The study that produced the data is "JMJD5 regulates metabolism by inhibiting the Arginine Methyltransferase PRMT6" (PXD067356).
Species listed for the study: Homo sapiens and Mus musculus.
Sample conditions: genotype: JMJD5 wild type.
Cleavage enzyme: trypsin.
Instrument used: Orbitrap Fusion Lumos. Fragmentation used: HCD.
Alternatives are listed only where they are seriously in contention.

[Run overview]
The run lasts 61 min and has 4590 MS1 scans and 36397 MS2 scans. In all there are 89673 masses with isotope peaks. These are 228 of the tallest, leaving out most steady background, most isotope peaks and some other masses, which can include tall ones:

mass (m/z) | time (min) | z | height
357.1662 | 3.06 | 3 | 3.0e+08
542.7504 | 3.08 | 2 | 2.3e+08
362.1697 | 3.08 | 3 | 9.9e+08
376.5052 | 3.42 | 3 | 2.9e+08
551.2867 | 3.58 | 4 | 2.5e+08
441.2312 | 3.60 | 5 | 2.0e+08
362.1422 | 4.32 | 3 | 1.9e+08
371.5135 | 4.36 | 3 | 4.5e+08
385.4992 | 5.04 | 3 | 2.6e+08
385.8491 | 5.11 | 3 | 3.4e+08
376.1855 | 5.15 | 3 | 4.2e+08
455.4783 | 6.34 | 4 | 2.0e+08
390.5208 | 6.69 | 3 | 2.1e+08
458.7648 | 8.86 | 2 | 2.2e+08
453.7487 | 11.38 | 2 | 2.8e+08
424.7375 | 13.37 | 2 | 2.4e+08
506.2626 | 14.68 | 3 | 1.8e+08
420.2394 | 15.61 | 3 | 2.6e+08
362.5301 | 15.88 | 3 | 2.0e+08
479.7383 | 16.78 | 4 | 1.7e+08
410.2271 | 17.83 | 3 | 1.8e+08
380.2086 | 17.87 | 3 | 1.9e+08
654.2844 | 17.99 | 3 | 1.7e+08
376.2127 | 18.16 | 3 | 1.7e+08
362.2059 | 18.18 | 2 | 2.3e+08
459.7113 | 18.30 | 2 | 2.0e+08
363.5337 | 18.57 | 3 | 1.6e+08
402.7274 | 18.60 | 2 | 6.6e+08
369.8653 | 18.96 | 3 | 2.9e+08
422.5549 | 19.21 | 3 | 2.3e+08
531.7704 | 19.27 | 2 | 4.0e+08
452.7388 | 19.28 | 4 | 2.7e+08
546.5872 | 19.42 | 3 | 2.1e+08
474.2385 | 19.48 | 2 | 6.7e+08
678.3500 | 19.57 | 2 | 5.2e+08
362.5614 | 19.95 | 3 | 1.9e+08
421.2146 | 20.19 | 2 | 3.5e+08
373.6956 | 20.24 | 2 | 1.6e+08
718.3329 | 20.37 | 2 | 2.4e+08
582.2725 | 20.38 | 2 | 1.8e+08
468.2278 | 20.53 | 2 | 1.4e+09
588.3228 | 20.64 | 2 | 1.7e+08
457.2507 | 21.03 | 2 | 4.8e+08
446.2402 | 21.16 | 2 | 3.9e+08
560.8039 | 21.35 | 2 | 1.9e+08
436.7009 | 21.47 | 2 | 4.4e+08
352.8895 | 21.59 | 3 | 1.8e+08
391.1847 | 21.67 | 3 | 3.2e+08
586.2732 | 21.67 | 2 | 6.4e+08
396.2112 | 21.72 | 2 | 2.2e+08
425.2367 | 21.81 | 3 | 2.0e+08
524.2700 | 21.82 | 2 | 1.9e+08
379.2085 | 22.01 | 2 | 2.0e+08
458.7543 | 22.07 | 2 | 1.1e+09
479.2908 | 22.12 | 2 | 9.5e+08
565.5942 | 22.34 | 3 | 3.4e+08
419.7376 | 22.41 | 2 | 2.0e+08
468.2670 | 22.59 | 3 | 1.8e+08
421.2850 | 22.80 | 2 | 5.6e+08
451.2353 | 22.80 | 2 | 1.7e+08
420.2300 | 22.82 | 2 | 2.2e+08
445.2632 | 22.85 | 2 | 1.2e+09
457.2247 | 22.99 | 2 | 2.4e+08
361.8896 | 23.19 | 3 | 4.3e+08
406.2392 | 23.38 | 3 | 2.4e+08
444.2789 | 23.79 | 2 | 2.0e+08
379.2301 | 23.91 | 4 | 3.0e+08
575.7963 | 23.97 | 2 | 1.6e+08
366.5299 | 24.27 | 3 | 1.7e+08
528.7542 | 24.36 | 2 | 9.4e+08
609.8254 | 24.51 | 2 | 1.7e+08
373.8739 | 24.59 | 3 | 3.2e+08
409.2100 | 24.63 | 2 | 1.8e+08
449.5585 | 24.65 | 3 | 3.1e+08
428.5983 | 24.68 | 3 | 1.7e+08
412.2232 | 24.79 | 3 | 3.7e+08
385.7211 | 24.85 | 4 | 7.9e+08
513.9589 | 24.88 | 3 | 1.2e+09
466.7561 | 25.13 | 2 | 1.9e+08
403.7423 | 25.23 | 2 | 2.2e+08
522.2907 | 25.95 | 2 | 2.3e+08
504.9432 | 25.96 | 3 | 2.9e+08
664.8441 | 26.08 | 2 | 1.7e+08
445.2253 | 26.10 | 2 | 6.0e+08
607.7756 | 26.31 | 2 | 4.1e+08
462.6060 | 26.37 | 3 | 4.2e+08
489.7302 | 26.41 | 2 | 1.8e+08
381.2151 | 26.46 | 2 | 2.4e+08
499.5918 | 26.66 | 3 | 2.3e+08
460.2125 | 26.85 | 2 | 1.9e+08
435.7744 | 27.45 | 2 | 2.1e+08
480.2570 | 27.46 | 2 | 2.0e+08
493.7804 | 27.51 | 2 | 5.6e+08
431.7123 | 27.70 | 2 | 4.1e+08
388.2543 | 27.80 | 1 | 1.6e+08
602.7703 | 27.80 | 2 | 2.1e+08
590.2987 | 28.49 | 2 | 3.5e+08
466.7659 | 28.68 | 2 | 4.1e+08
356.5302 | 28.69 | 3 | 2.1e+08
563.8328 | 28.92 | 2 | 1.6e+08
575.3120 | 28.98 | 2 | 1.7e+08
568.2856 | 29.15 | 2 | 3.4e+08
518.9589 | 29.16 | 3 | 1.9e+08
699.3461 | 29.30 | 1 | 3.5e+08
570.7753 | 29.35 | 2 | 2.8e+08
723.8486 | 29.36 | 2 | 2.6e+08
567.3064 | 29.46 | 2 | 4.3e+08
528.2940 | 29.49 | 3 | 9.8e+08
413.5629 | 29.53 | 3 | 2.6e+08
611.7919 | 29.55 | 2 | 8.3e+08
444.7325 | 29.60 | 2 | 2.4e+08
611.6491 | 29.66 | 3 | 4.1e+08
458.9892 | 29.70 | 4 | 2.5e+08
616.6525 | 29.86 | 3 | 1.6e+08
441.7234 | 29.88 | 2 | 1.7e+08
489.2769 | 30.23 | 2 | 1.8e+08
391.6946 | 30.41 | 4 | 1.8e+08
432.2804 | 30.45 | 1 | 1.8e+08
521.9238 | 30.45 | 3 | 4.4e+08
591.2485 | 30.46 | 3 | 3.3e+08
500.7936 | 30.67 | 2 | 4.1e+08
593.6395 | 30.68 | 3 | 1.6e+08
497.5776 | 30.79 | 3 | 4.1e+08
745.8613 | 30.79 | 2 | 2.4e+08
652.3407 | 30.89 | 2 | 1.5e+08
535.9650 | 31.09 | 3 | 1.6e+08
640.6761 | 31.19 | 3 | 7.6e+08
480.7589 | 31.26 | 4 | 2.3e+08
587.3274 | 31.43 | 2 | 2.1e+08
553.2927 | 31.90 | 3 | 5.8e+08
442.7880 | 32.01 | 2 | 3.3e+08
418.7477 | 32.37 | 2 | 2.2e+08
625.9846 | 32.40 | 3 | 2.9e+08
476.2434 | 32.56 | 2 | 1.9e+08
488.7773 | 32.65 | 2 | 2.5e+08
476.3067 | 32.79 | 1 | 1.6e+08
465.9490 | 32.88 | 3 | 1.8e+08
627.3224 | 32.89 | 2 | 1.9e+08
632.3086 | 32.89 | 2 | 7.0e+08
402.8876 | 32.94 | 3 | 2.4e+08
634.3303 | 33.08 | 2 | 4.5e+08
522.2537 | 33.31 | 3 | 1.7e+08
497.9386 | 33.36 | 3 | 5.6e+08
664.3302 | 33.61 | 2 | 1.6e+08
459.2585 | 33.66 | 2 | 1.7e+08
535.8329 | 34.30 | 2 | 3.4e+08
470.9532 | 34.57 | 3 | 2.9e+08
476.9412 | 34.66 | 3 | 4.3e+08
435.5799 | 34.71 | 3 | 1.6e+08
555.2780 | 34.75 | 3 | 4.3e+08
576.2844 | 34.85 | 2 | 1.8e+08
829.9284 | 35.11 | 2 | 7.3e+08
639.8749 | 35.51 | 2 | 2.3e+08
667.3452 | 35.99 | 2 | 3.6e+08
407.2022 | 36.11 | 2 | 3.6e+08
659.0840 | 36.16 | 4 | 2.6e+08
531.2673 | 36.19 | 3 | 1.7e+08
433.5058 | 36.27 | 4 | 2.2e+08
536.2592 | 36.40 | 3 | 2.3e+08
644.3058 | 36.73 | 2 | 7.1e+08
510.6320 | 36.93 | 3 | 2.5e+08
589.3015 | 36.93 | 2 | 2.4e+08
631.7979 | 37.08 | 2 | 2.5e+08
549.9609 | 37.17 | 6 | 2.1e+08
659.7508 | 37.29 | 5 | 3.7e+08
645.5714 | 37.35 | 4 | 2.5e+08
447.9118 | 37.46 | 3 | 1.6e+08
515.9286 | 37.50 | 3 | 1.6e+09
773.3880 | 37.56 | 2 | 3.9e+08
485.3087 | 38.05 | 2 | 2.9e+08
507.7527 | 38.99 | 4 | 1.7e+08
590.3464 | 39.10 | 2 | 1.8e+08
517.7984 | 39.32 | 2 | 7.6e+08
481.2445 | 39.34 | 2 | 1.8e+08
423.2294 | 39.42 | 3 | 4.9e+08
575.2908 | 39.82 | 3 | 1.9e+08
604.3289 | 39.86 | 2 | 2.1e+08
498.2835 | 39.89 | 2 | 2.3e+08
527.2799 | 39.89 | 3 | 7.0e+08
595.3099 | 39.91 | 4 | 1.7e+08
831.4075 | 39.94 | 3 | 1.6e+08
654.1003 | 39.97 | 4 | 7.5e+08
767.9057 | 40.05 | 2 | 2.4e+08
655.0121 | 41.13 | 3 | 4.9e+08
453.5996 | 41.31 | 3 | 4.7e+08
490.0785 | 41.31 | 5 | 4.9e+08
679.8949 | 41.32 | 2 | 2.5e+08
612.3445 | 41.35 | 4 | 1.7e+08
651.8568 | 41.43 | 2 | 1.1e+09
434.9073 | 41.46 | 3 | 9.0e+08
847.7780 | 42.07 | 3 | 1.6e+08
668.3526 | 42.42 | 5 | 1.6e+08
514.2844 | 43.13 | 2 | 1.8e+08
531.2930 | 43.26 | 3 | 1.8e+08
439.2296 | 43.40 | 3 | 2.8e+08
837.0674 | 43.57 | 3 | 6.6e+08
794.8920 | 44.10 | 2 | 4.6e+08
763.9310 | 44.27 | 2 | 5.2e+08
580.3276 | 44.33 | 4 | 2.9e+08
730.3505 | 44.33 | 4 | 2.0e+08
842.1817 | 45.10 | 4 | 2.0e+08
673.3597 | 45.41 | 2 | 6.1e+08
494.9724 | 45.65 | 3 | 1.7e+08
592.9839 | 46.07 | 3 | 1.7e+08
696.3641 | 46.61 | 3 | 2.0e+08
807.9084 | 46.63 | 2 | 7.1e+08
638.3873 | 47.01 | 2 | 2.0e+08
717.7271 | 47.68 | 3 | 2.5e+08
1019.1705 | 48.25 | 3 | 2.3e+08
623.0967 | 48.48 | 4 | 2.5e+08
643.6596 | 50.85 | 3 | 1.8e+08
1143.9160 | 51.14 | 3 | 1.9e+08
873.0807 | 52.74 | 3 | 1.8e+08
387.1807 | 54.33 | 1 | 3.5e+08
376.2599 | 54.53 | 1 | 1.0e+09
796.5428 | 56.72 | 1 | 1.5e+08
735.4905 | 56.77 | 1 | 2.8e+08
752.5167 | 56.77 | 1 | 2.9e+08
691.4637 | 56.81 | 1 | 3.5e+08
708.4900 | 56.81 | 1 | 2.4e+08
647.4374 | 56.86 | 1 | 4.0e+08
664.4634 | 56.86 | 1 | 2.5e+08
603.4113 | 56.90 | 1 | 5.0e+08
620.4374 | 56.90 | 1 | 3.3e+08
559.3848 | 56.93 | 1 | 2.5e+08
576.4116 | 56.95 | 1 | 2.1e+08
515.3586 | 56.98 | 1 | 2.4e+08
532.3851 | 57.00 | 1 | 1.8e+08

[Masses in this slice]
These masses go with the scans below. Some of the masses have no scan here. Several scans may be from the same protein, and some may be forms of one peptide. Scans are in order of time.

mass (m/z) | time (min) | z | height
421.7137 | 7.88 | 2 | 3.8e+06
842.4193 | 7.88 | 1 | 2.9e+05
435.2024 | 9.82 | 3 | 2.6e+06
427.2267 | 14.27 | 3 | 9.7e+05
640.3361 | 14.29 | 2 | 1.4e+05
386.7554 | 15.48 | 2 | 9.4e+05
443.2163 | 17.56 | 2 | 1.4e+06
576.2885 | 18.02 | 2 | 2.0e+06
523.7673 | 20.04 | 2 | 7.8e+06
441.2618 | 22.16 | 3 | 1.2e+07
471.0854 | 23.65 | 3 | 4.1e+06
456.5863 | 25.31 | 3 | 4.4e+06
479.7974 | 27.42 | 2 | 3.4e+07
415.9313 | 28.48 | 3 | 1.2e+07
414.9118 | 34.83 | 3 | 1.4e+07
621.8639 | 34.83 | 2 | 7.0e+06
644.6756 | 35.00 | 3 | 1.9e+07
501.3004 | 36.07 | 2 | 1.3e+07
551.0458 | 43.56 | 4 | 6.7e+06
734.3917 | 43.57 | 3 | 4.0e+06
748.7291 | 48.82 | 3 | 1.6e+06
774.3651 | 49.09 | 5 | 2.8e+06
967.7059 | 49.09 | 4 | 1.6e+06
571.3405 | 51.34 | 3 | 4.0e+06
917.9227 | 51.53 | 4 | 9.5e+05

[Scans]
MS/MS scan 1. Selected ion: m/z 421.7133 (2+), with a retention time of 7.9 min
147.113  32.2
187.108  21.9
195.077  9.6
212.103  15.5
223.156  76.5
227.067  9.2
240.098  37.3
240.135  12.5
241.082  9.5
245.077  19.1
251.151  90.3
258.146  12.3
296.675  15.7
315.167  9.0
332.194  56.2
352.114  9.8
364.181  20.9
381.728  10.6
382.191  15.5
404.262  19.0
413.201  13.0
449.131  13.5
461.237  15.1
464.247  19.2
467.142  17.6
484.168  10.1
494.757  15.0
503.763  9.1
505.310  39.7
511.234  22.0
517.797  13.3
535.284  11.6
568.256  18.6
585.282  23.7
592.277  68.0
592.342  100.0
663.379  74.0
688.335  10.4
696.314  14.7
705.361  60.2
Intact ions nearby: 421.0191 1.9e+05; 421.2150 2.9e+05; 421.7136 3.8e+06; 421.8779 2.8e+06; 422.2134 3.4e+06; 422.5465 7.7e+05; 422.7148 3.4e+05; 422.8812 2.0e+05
Interpretation: HLMEGQK, probability 99%
Labelled peaks: 147.11: y1, 332.19: y3, 461.24: y4, 592.28: y5, 705.36: y6, 251.15: b2, 382.19: b3, 511.23: b4, 568.26: b5, 696.31: b6, 258.15: y2-NH3, 315.17: y3-NH3, 688.34: y6-NH3, 364.18: b3-H2O, 223.16: a2, 413.20: precursor-NH3 2+
Likely co-fragmented peptide: EQEDVASTTRK (3+), giving 404.26: y3, 505.31: y4, 592.34: y5, 663.38: y6

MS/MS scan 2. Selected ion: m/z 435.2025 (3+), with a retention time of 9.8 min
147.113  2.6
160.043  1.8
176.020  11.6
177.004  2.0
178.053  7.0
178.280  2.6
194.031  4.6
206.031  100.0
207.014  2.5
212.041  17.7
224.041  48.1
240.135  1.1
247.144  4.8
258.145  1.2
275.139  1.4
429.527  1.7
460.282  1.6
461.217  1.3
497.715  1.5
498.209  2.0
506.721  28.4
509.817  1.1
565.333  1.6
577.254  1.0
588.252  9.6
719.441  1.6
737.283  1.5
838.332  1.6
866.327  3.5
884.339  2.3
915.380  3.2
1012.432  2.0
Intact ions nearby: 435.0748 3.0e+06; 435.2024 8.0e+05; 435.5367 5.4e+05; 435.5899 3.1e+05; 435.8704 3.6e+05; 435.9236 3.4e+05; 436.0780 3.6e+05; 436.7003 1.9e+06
Interpretation: KYPC(cam)RYC(cam)EK, probability 99%
Labelled peaks: 147.11: y1, 915.38: y6, 1012.43: y7, 506.72: y7 2+, 588.25: y8 2+, 258.15: y2-H2O, 497.72: y7-H2O 2+, 498.21: y7-NH3 2+, 275.14: b2-NH3, 429.53: precursor-NH3 3+

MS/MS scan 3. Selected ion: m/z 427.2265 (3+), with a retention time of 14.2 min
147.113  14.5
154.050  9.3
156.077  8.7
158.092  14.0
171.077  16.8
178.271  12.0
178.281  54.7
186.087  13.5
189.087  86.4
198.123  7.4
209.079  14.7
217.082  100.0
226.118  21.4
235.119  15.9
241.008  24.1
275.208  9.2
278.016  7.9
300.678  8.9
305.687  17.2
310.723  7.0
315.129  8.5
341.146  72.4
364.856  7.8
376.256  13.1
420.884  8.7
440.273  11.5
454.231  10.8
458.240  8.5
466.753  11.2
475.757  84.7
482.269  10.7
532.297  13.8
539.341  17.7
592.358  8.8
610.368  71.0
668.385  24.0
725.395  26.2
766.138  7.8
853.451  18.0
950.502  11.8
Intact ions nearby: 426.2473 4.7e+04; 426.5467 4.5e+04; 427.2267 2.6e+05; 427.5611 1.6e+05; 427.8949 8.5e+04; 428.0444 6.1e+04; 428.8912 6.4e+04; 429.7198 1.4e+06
Interpretation: SELPQDPHTKK, probability 99%
Labelled peaks: 147.11: y1, 275.21: y2, 376.26: y3, 610.37: y5, 305.69: y5 2+, 725.40: y6, 853.45: y7, 950.50: y8, 475.76: y8 2+, 532.30: y9 2+, 217.08: b2, 592.36: y5-H2O, 466.75: y8-H2O 2+, 189.09: a2, 198.12: int PQ-CO, 226.12: int PQ, 235.12: int PH, 341.15: int PQD, 454.23: int LPQD

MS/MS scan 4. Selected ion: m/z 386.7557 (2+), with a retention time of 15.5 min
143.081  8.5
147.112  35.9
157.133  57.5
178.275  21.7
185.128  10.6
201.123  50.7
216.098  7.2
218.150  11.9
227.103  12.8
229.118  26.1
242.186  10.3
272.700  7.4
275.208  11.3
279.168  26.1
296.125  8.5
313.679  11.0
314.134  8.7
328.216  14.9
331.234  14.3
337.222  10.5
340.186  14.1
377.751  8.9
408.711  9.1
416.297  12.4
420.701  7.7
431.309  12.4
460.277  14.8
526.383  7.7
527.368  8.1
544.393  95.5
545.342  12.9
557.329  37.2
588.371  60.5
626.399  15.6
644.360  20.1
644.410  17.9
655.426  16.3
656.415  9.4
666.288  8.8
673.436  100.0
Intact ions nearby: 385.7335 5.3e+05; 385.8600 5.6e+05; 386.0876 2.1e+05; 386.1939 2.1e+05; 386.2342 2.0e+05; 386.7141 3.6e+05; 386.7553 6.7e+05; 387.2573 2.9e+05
Interpretation: unknown

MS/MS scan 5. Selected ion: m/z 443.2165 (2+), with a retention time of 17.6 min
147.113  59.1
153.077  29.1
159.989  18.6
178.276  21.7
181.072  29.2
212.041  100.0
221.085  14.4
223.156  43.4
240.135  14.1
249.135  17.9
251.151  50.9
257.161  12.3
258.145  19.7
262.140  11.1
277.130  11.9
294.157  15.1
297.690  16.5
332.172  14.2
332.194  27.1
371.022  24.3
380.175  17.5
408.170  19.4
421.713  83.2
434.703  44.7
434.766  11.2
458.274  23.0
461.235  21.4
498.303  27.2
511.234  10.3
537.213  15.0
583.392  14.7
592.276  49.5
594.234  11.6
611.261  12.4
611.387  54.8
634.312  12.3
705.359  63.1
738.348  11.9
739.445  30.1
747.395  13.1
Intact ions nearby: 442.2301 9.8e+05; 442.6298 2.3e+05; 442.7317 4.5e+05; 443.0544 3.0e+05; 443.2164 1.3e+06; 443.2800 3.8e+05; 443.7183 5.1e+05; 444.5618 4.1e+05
Relative to scan 1, this peptide measures about 43.01 Da heavier. Recurring here: scan 1's y1, y3, y4, y5 and y6. Shifted by that mass: scan 1's b2 to 294.16, b5 to 611.26.
Interpretation: (carb)-HLMEGQK, probability 90%
Labelled peaks: 147.11: y1, 332.19: y3, 461.24: y4, 592.28: y5, 705.36: y6, 181.07: b1, 294.16: b2, 611.26: b5, 257.16: y2-H2O, 258.15: y2-NH3, 153.08: a1, 434.70: precursor-NH3 2+

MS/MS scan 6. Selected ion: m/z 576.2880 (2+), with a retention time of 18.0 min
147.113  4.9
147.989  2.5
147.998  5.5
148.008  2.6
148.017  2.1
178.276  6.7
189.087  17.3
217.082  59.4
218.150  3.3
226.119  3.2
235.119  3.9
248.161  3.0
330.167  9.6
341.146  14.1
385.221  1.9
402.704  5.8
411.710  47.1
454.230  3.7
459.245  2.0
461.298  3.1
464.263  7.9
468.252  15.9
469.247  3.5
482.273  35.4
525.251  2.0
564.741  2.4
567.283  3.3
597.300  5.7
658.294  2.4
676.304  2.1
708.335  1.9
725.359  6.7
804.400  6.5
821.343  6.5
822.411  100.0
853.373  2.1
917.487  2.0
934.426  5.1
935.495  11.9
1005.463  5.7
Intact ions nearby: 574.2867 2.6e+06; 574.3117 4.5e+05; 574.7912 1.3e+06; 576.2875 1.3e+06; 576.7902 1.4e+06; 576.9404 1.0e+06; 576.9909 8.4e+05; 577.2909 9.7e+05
Relative to scan 3, the neutral mass is about 128.10 Da lighter. The peaks in common include scan 3's b2 and y1. Shifted by that mass: that scan's y3 to 248.16 (y2 here), y5 to 482.27 (y4 here), y6 to 597.30 (y5 here), y7 to 725.36 (y6 here), y8 to 822.41 (y7 here).
Interpretation: SELPQDPHTK, probability 99%
Labelled peaks: 147.11: y1, 248.16: y2, 385.22: y3, 482.27: y4, 597.30: y5, 725.36: y6, 822.41: y7, 411.71: y7 2+, 935.50: y8, 468.25: y8 2+, 217.08: b2, 330.17: b3, 1005.46: b9, 464.26: y4-H2O, 708.34: y6-NH3, 804.40: y7-H2O, 402.70: y7-H2O 2+, 917.49: y8-H2O, 459.25: y8-H2O 2+, 189.09: a2, 567.28: precursor-H2O 2+, 226.12: int PQ, 235.12: int PH, 341.15: int PQD, 454.23: int LPQD, 676.30: int PQDPHT

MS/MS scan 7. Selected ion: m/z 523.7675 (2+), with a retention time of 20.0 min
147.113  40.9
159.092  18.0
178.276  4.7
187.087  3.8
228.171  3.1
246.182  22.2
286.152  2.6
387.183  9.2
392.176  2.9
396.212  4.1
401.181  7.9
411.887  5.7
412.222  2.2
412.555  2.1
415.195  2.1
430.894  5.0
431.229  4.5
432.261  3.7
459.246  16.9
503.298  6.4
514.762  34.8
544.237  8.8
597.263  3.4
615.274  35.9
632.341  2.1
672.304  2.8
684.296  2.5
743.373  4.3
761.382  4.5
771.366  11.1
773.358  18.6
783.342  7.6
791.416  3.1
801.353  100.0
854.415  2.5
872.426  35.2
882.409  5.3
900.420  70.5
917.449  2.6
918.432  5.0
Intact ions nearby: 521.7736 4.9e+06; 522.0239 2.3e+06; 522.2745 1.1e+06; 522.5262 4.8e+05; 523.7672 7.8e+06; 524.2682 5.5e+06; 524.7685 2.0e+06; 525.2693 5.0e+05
Interpretation: EREEAWVK, probability 99%
Labelled peaks: 147.11: y1, 246.18: y2, 432.26: y3, 503.30: y4, 632.34: y5, 761.38: y6, 459.25: y7 2+, 286.15: b2, 415.20: b3, 544.24: b4, 615.27: b5, 801.35: b6, 401.18: b6 2+, 900.42: b7, 228.17: y2-H2O, 743.37: y6-H2O, 597.26: b5-H2O, 783.34: b6-H2O, 392.18: b6-H2O 2+, 882.41: b7-H2O, 773.36: a6, 872.43: a7, 514.76: precursor-H2O 2+, 159.09: immonium W

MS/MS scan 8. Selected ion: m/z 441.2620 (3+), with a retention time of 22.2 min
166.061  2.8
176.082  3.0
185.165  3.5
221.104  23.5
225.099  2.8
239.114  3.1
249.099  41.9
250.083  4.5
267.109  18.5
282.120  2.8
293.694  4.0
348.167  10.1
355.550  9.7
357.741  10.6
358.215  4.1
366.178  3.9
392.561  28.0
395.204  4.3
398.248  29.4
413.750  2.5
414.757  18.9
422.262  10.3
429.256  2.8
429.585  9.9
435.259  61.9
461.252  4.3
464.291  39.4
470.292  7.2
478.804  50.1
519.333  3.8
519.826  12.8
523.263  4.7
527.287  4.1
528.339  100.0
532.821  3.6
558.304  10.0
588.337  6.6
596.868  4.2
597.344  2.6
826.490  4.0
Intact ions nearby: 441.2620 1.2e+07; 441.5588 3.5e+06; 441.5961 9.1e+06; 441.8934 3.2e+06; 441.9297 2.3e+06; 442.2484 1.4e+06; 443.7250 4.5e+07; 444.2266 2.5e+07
Interpretation: EHVIEALRRAK, probability 99%
Labelled peaks: 357.74: y6 2+, 422.26: y7 2+, 478.80: y8 2+, 528.34: y9 2+, 596.87: y10 2+, 398.25: y10 3+, 267.11: b2, 366.18: b3, 588.34: b10 2+, 826.49: y7-NH3, 413.75: y7-NH3 2+, 470.29: y8-NH3 2+, 519.33: y9-H2O 2+, 519.83: y9-NH3 2+, 249.10: b2-H2O, 348.17: b3-H2O, 461.25: b4-H2O, 239.11: a2, 435.26: precursor-H2O 3+
Likely co-fragmented peptide: SHGLQNQPWQK (3+), giving 225.10: b2, 282.12: b3, 395.20: b4, 523.26: b5, 558.30: y4

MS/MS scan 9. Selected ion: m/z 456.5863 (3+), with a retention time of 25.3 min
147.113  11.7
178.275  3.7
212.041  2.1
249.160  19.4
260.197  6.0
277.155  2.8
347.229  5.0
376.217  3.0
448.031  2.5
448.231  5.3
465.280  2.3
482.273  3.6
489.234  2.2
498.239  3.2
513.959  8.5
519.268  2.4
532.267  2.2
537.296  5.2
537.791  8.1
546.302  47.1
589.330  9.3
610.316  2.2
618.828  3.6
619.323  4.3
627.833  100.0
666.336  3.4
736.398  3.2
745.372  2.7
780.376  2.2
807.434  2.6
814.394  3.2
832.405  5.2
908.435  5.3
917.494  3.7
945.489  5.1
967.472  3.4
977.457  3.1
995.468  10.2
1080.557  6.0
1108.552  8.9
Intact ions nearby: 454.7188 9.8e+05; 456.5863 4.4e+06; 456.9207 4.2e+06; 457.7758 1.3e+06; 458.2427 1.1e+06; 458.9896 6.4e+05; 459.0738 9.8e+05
Interpretation: IYQRAFGGQSLK, probability 99%
Labelled peaks: 147.11: y1, 260.20: y2, 347.23: y3, 589.33: y6, 736.40: y7, 807.43: y8, 482.27: y9 2+, 546.30: y10 2+, 627.83: y11 2+, 277.16: b2, 1108.55: b10, 537.30: y10-H2O 2+, 537.79: y10-NH3 2+, 618.83: y11-H2O 2+, 619.32: y11-NH3 2+, 249.16: a2, 1080.56: a10, 448.23: int YQR, 519.27: int YQRA

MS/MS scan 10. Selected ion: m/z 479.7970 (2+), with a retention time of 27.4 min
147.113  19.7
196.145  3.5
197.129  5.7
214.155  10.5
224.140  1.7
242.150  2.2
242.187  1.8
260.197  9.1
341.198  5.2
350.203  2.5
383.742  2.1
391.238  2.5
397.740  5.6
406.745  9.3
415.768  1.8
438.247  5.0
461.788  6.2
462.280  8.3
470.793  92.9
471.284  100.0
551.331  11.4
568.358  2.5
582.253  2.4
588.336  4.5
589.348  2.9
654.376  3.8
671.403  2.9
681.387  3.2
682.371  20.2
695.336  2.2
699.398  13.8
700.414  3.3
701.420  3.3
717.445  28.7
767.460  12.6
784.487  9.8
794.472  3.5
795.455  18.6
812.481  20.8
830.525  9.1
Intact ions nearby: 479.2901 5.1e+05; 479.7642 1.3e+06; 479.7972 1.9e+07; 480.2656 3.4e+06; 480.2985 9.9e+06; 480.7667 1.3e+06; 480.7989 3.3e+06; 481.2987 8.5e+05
Interpretation: QLGRIMLK, probability 99%
Labelled peaks: 147.11: y1, 260.20: y2, 391.24: y3, 717.45: y6, 830.53: y7, 415.77: y7 2+, 242.15: b2, 568.36: b5, 699.40: b6, 350.20: b6 2+, 812.48: b7, 406.75: b7 2+, 242.19: y2-H2O, 700.41: y6-NH3, 224.14: b2-H2O, 438.25: b4-NH3, 551.33: b5-NH3, 681.39: b6-H2O, 682.37: b6-NH3, 341.20: b6-H2O 2+, 794.47: b7-H2O, 795.46: b7-NH3, 397.74: b7-H2O 2+, 214.16: a2, 671.40: a6, 784.49: a7, 470.79: precursor-H2O 2+, 471.28: precursor-NH3 2+

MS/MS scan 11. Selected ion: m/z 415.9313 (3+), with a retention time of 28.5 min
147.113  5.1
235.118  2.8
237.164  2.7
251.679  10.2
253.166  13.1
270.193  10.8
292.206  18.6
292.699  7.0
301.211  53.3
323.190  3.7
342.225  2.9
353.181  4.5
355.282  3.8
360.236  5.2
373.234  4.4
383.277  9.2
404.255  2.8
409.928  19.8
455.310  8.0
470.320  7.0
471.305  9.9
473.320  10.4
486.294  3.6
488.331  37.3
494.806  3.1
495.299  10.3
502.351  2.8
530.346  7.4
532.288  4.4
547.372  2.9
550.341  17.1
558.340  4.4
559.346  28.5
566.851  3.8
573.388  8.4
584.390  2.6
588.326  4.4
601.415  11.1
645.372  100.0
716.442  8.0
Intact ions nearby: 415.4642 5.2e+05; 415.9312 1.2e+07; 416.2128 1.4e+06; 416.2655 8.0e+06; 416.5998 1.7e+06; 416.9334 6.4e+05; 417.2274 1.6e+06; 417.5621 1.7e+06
Interpretation: IRIFDLGRKK, probability 99%
Labelled peaks: 147.11: y1, 488.33: y4, 601.42: y5, 301.21: y5 2+, 716.44: y6, 566.85: y9 2+, 270.19: b2, 383.28: b3, 530.35: b4, 645.37: b5, 323.19: b5 2+, 486.29: b8 2+, 550.34: b9 2+, 470.32: y4-H2O, 471.31: y4-NH3, 584.39: y5-NH3, 292.70: y5-NH3 2+, 558.34: y9-NH3 2+, 253.17: b2-NH3, 355.28: a3, 502.35: a4, 409.93: precursor-H2O 3+, 342.23: int GRK, 455.31: int LGRK, 532.29: int RIFD

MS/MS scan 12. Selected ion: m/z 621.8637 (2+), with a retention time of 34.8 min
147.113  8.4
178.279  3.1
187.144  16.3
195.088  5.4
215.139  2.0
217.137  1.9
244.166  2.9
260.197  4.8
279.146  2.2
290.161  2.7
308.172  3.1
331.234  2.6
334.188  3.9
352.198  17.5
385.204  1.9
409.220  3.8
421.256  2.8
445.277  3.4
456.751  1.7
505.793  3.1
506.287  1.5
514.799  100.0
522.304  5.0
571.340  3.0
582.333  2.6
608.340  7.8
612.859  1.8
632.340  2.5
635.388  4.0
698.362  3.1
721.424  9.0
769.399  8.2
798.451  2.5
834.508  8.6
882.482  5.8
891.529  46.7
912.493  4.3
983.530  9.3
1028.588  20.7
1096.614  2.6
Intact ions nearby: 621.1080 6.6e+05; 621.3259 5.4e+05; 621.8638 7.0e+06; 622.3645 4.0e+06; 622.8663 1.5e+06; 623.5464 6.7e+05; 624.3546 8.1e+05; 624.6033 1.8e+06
Interpretation: TIHGLIYNALK, probability 99%
Labelled peaks: 147.11: y1, 260.20: y2, 331.23: y3, 445.28: y4, 608.34: y5, 721.42: y6, 834.51: y7, 891.53: y8, 1028.59: y9, 514.80: y9 2+, 571.34: y10 2+, 215.14: b2, 352.20: b3, 409.22: b4, 522.30: b5, 635.39: b6, 798.45: b7, 912.49: b8, 456.75: b8 2+, 983.53: b9, 1096.61: b10, 506.29: y9-NH3 2+, 334.19: b3-H2O, 187.14: a2, 612.86: precursor-H2O 2+, 195.09: int HG, 308.17: int IHG, 421.26: int IHGL

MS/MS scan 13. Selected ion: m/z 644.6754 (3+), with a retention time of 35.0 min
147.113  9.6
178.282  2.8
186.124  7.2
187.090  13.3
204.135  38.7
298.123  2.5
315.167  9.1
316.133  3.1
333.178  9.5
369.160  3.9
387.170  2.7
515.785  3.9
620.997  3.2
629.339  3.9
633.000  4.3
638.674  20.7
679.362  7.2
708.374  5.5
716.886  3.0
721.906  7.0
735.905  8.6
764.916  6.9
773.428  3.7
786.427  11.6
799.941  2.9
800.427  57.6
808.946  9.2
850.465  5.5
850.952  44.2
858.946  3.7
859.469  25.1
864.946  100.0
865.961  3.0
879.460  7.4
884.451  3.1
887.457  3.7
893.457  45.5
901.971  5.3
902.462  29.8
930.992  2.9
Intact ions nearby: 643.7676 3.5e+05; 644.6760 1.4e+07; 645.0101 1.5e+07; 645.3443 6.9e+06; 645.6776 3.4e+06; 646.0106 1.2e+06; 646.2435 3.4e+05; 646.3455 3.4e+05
Interpretation: no peptide assigned

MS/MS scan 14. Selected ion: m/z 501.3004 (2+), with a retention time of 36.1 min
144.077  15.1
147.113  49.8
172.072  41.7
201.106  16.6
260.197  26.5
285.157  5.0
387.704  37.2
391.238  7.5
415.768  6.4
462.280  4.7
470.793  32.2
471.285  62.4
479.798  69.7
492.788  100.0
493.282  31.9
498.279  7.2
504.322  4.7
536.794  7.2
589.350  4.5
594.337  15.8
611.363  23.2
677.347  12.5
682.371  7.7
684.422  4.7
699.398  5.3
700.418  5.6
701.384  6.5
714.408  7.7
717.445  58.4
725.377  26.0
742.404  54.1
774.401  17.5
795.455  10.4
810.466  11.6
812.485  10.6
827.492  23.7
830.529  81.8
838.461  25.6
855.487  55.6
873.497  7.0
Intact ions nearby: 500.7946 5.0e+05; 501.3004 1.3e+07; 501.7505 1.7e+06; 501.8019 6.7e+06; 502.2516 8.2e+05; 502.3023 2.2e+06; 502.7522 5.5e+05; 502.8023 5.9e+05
Against scan 10, the neutral mass is about 43.01 Da heavier. The peaks in common include scan 10's y1, y2, y3, y6, y7 and y7 2+. Shifted by that mass: scan 10's b2 to 285.16, b5 to 611.36, b6 to 742.40, b7 to 855.49.
Interpretation: (carb)-QLGRIMLK, probability 90%
Labelled peaks: 147.11: y1, 260.20: y2, 391.24: y3, 504.32: y4, 717.45: y6, 830.53: y7, 415.77: y7 2+, 172.07: b1, 285.16: b2, 498.28: b4, 611.36: b5, 742.40: b6, 855.49: b7, 700.42: y6-NH3, 594.34: b5-NH3, 725.38: b6-NH3, 838.46: b7-NH3, 144.08: a1, 714.41: a6, 827.49: a7, 492.79: precursor-NH3 2+

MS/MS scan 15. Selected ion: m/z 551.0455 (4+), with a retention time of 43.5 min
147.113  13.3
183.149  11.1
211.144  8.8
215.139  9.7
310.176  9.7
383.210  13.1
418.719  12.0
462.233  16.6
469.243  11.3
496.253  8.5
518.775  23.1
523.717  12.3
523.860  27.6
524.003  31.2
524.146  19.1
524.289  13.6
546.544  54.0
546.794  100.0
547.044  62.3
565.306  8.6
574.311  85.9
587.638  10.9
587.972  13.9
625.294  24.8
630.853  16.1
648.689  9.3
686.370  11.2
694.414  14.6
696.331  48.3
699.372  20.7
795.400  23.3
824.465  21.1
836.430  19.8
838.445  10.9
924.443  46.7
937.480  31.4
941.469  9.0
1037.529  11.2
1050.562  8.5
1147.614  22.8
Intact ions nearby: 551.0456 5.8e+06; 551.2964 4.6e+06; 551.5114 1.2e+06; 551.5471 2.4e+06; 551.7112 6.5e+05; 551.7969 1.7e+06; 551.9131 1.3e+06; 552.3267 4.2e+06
Interpretation: QEVREAVELPLTHFELYK, probability 99%
Labelled peaks: 147.11: y1, 310.18: y2, 699.37: y5, 836.43: y6, 418.72: y6 2+, 937.48: y7, 469.24: y7 2+, 1050.56: y8, 1147.61: y9, 574.31: y9 2+, 383.21: y9 3+, 630.85: y10 2+, 648.69: y16 3+, 941.47: b8, 565.31: y9-H2O 2+, 686.37: y11-H2O 2+, 496.25: b4-NH3, 625.29: b5-NH3, 696.33: b6-NH3, 795.40: b7-NH3, 924.44: b8-NH3, 462.23: b8-H2O 2+, 1037.53: b9-NH3, 518.78: b9-H2O 2+, 546.54: precursor-H2O 4+, 546.79: precursor-NH3 4+, 183.15: int LP-CO, 211.14: int LP, 215.14: int LT, 547.04: precursor-NH3 4+ 13C

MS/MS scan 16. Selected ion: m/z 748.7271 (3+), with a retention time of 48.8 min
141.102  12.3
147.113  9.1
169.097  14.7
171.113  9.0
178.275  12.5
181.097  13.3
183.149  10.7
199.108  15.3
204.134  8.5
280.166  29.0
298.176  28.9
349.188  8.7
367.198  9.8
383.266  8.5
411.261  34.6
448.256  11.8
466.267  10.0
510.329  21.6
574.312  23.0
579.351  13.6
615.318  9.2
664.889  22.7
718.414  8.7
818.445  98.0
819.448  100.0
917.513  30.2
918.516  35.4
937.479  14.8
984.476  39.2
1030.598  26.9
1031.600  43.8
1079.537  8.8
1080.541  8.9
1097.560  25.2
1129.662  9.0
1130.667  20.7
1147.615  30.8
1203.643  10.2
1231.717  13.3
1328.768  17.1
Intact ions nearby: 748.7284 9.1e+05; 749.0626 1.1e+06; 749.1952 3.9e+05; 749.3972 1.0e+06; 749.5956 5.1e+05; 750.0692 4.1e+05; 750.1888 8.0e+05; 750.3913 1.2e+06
Interpretation: unknown

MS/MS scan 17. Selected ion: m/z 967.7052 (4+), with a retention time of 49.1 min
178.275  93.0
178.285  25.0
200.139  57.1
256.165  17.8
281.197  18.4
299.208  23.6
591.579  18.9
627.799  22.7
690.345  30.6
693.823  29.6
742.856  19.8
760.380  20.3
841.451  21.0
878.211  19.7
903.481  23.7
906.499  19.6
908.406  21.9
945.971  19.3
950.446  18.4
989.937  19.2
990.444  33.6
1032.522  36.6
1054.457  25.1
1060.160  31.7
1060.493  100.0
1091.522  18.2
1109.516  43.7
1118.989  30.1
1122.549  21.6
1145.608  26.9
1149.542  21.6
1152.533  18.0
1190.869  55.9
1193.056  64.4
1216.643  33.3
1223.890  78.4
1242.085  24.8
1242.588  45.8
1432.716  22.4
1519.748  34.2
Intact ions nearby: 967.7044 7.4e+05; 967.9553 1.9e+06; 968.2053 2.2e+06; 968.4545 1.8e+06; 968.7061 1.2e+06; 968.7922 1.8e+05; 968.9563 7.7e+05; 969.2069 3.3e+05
Interpretation: AKVDEFPLC(cam)GHMVSDEYEQLSSEALEAARIC(cam)ANK, probability 99%
Labelled peaks: 903.48: y8, 1032.52: y9, 1145.61: y10, 1216.64: y11, 1432.72: y13, 1519.75: y14, 760.38: y14 2+, 1091.52: y19 2+, 1242.09: y22 2+, 1060.16: y28 3+, 200.14: b2, 299.21: b3, 690.35: b6, 627.80: b11 2+, 742.86: b13 2+, 908.41: b16 2+, 989.94: b17 2+, 1054.46: b18 2+, 281.20: b3-H2O, 990.44: b17 2+ 13C, 1060.49: y28 3+ 13C, 1242.59: y22 2+ 13C

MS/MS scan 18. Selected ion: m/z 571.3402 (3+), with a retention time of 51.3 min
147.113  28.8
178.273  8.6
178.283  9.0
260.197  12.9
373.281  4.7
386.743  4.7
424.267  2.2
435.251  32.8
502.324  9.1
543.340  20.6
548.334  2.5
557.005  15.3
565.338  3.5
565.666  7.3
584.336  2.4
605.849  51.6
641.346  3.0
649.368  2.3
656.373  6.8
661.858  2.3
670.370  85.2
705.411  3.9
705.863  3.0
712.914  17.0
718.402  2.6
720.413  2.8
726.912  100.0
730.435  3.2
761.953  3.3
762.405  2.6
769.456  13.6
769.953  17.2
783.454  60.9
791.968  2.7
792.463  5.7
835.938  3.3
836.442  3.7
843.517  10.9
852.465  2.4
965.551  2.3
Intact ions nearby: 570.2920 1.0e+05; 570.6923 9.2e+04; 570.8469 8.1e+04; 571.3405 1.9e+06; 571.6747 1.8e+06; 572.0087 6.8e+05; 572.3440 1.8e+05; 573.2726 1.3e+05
Interpretation: (carb)-IVRVRSDLLDELIK, probability 50%
Labelled peaks: 147.11: y1, 260.20: y2, 373.28: y3, 502.32: y4, 730.44: y6, 843.52: y7, 435.25: b7 2+, 548.33: b9 2+, 605.85: b10 2+, 670.37: b11 2+, 726.91: b12 2+, 783.45: b13 2+, 720.41: y12-NH3 2+, 769.46: y13-H2O 2+, 769.95: y13-NH3 2+, 852.47: b7-NH3, 965.55: b8-NH3, 661.86: b11-NH3 2+, 718.40: b12-NH3 2+, 565.34: precursor-H2O 3+, 565.67: precursor-NH3 3+

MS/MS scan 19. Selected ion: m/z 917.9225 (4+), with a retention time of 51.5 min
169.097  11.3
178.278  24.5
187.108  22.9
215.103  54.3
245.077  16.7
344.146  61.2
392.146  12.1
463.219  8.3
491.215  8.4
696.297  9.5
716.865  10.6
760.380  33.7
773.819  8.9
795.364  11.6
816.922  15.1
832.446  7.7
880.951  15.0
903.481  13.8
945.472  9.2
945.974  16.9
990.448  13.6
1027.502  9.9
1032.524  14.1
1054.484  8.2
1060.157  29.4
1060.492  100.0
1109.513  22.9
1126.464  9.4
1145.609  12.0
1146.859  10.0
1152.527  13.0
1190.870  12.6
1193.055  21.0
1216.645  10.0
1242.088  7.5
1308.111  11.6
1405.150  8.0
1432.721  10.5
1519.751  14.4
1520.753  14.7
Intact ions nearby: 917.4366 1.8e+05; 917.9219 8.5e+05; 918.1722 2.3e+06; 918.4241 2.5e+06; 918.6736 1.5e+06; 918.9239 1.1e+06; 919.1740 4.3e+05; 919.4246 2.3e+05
Against scan 17, this peptide measures about 199.13 Da lighter. The peaks in common include scan 17's y9, y10, y11, y13, y14, y14 2+, y22 2+ and y28 3+. Moved by the same mass: scan 17's b6 to 491.22 (b4 here).
Interpretation: VDEFPLC(cam)GHMVSDEYEQLSSEALEAARIC(cam)ANK, probability 90%
Labelled peaks: 832.45: y7, 903.48: y8, 1032.52: y9, 1145.61: y10, 1216.65: y11, 1432.72: y13, 716.87: y13 2+, 1519.75: y14, 760.38: y14 2+, 816.92: y15 2+, 880.95: y16 2+, 945.47: y17 2+, 1242.09: y22 2+, 1060.16: y28 3+, 215.10: b2, 344.15: b3, 491.22: b4, 187.11: a2, 463.22: a4, 245.08: int DE, 392.15: int DEF, 696.30: int PLC(cam)GHM, 945.97: y17 2+ 13C, 1060.49: y28 3+ 13C, 1520.75: y14 13C

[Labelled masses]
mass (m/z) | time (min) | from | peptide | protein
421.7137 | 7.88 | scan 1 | HLMEGQK | ZBTB33
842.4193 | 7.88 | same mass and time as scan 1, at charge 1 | HLMEGQK | ZBTB33
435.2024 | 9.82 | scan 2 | KYPC(cam)RYC(cam)EK | ZBTB33 (or a close relative)
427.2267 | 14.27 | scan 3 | SELPQDPHTKK | PPP2R5C
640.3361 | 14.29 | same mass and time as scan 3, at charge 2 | SELPQDPHTKK | PPP2R5C
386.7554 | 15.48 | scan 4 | unknown | -
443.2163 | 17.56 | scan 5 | (carb)-HLMEGQK | ZBTB33
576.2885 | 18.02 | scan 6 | SELPQDPHTK | PPP2R5C
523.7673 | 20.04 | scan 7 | EREEAWVK | PPP2R5C
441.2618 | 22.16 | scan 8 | EHVIEALRRAK | RPL10 (or a close relative)
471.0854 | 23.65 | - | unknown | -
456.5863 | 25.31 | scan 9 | IYQRAFGGQSLK | SDHA
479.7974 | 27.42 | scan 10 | QLGRIMLK | SNRPE
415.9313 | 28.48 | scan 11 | IRIFDLGRKK | RPL10 (or a close relative)
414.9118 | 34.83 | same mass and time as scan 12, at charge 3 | TIHGLIYNALK | PPP2R5C (or a close relative)
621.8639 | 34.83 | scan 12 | TIHGLIYNALK | PPP2R5C (or a close relative)
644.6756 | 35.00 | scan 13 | unknown | -
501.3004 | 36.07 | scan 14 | (carb)-QLGRIMLK | SNRPE
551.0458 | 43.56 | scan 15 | QEVREAVELPLTHFELYK | PSMC4
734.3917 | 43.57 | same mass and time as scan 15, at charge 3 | QEVREAVELPLTHFELYK | PSMC4
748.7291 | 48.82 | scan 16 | unknown | -
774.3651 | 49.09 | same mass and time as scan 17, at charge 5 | AKVDEFPLC(cam)GHMVSDEYEQLSSEALEAARIC(cam)ANK | RPL10 (or a close relative)
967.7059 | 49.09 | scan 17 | AKVDEFPLC(cam)GHMVSDEYEQLSSEALEAARIC(cam)ANK | RPL10 (or a close relative)
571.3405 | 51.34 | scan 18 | (carb)-IVRVRSDLLDELIK (uncertain) | ZBTB33, if the peptide is right
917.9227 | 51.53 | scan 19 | VDEFPLC(cam)GHMVSDEYEQLSSEALEAARIC(cam)ANK | RPL10 (or a close relative)

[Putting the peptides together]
- Scans 1, 2 and 5: 2 peptides of Transcriptional regulator Kaiso (ZBTB33, Q86T24). These scans cover residues 408-414 and 521-529 of its 672 residues. 1 of the peptides could also come from a close relative. Scan 18 may belong here too.
- Scans 3, 6, 7 and 12: 4 peptides of Serine/threonine-protein phosphatase 2A 56 kDa regulatory subunit gamma isoform (PPP2R5C, Q13362). These scans cover residues 385-395, 425-432 and 497-507 of its 524 residues. 1 of the peptides could also come from a close relative.
- Scans 8, 11, 17 and 19: 4 peptides of Large ribosomal subunit protein uL16 (RPL10, P27635). These scans cover residues 31-74 and 146-156 of its 214 residues. Each could also come from a close relative.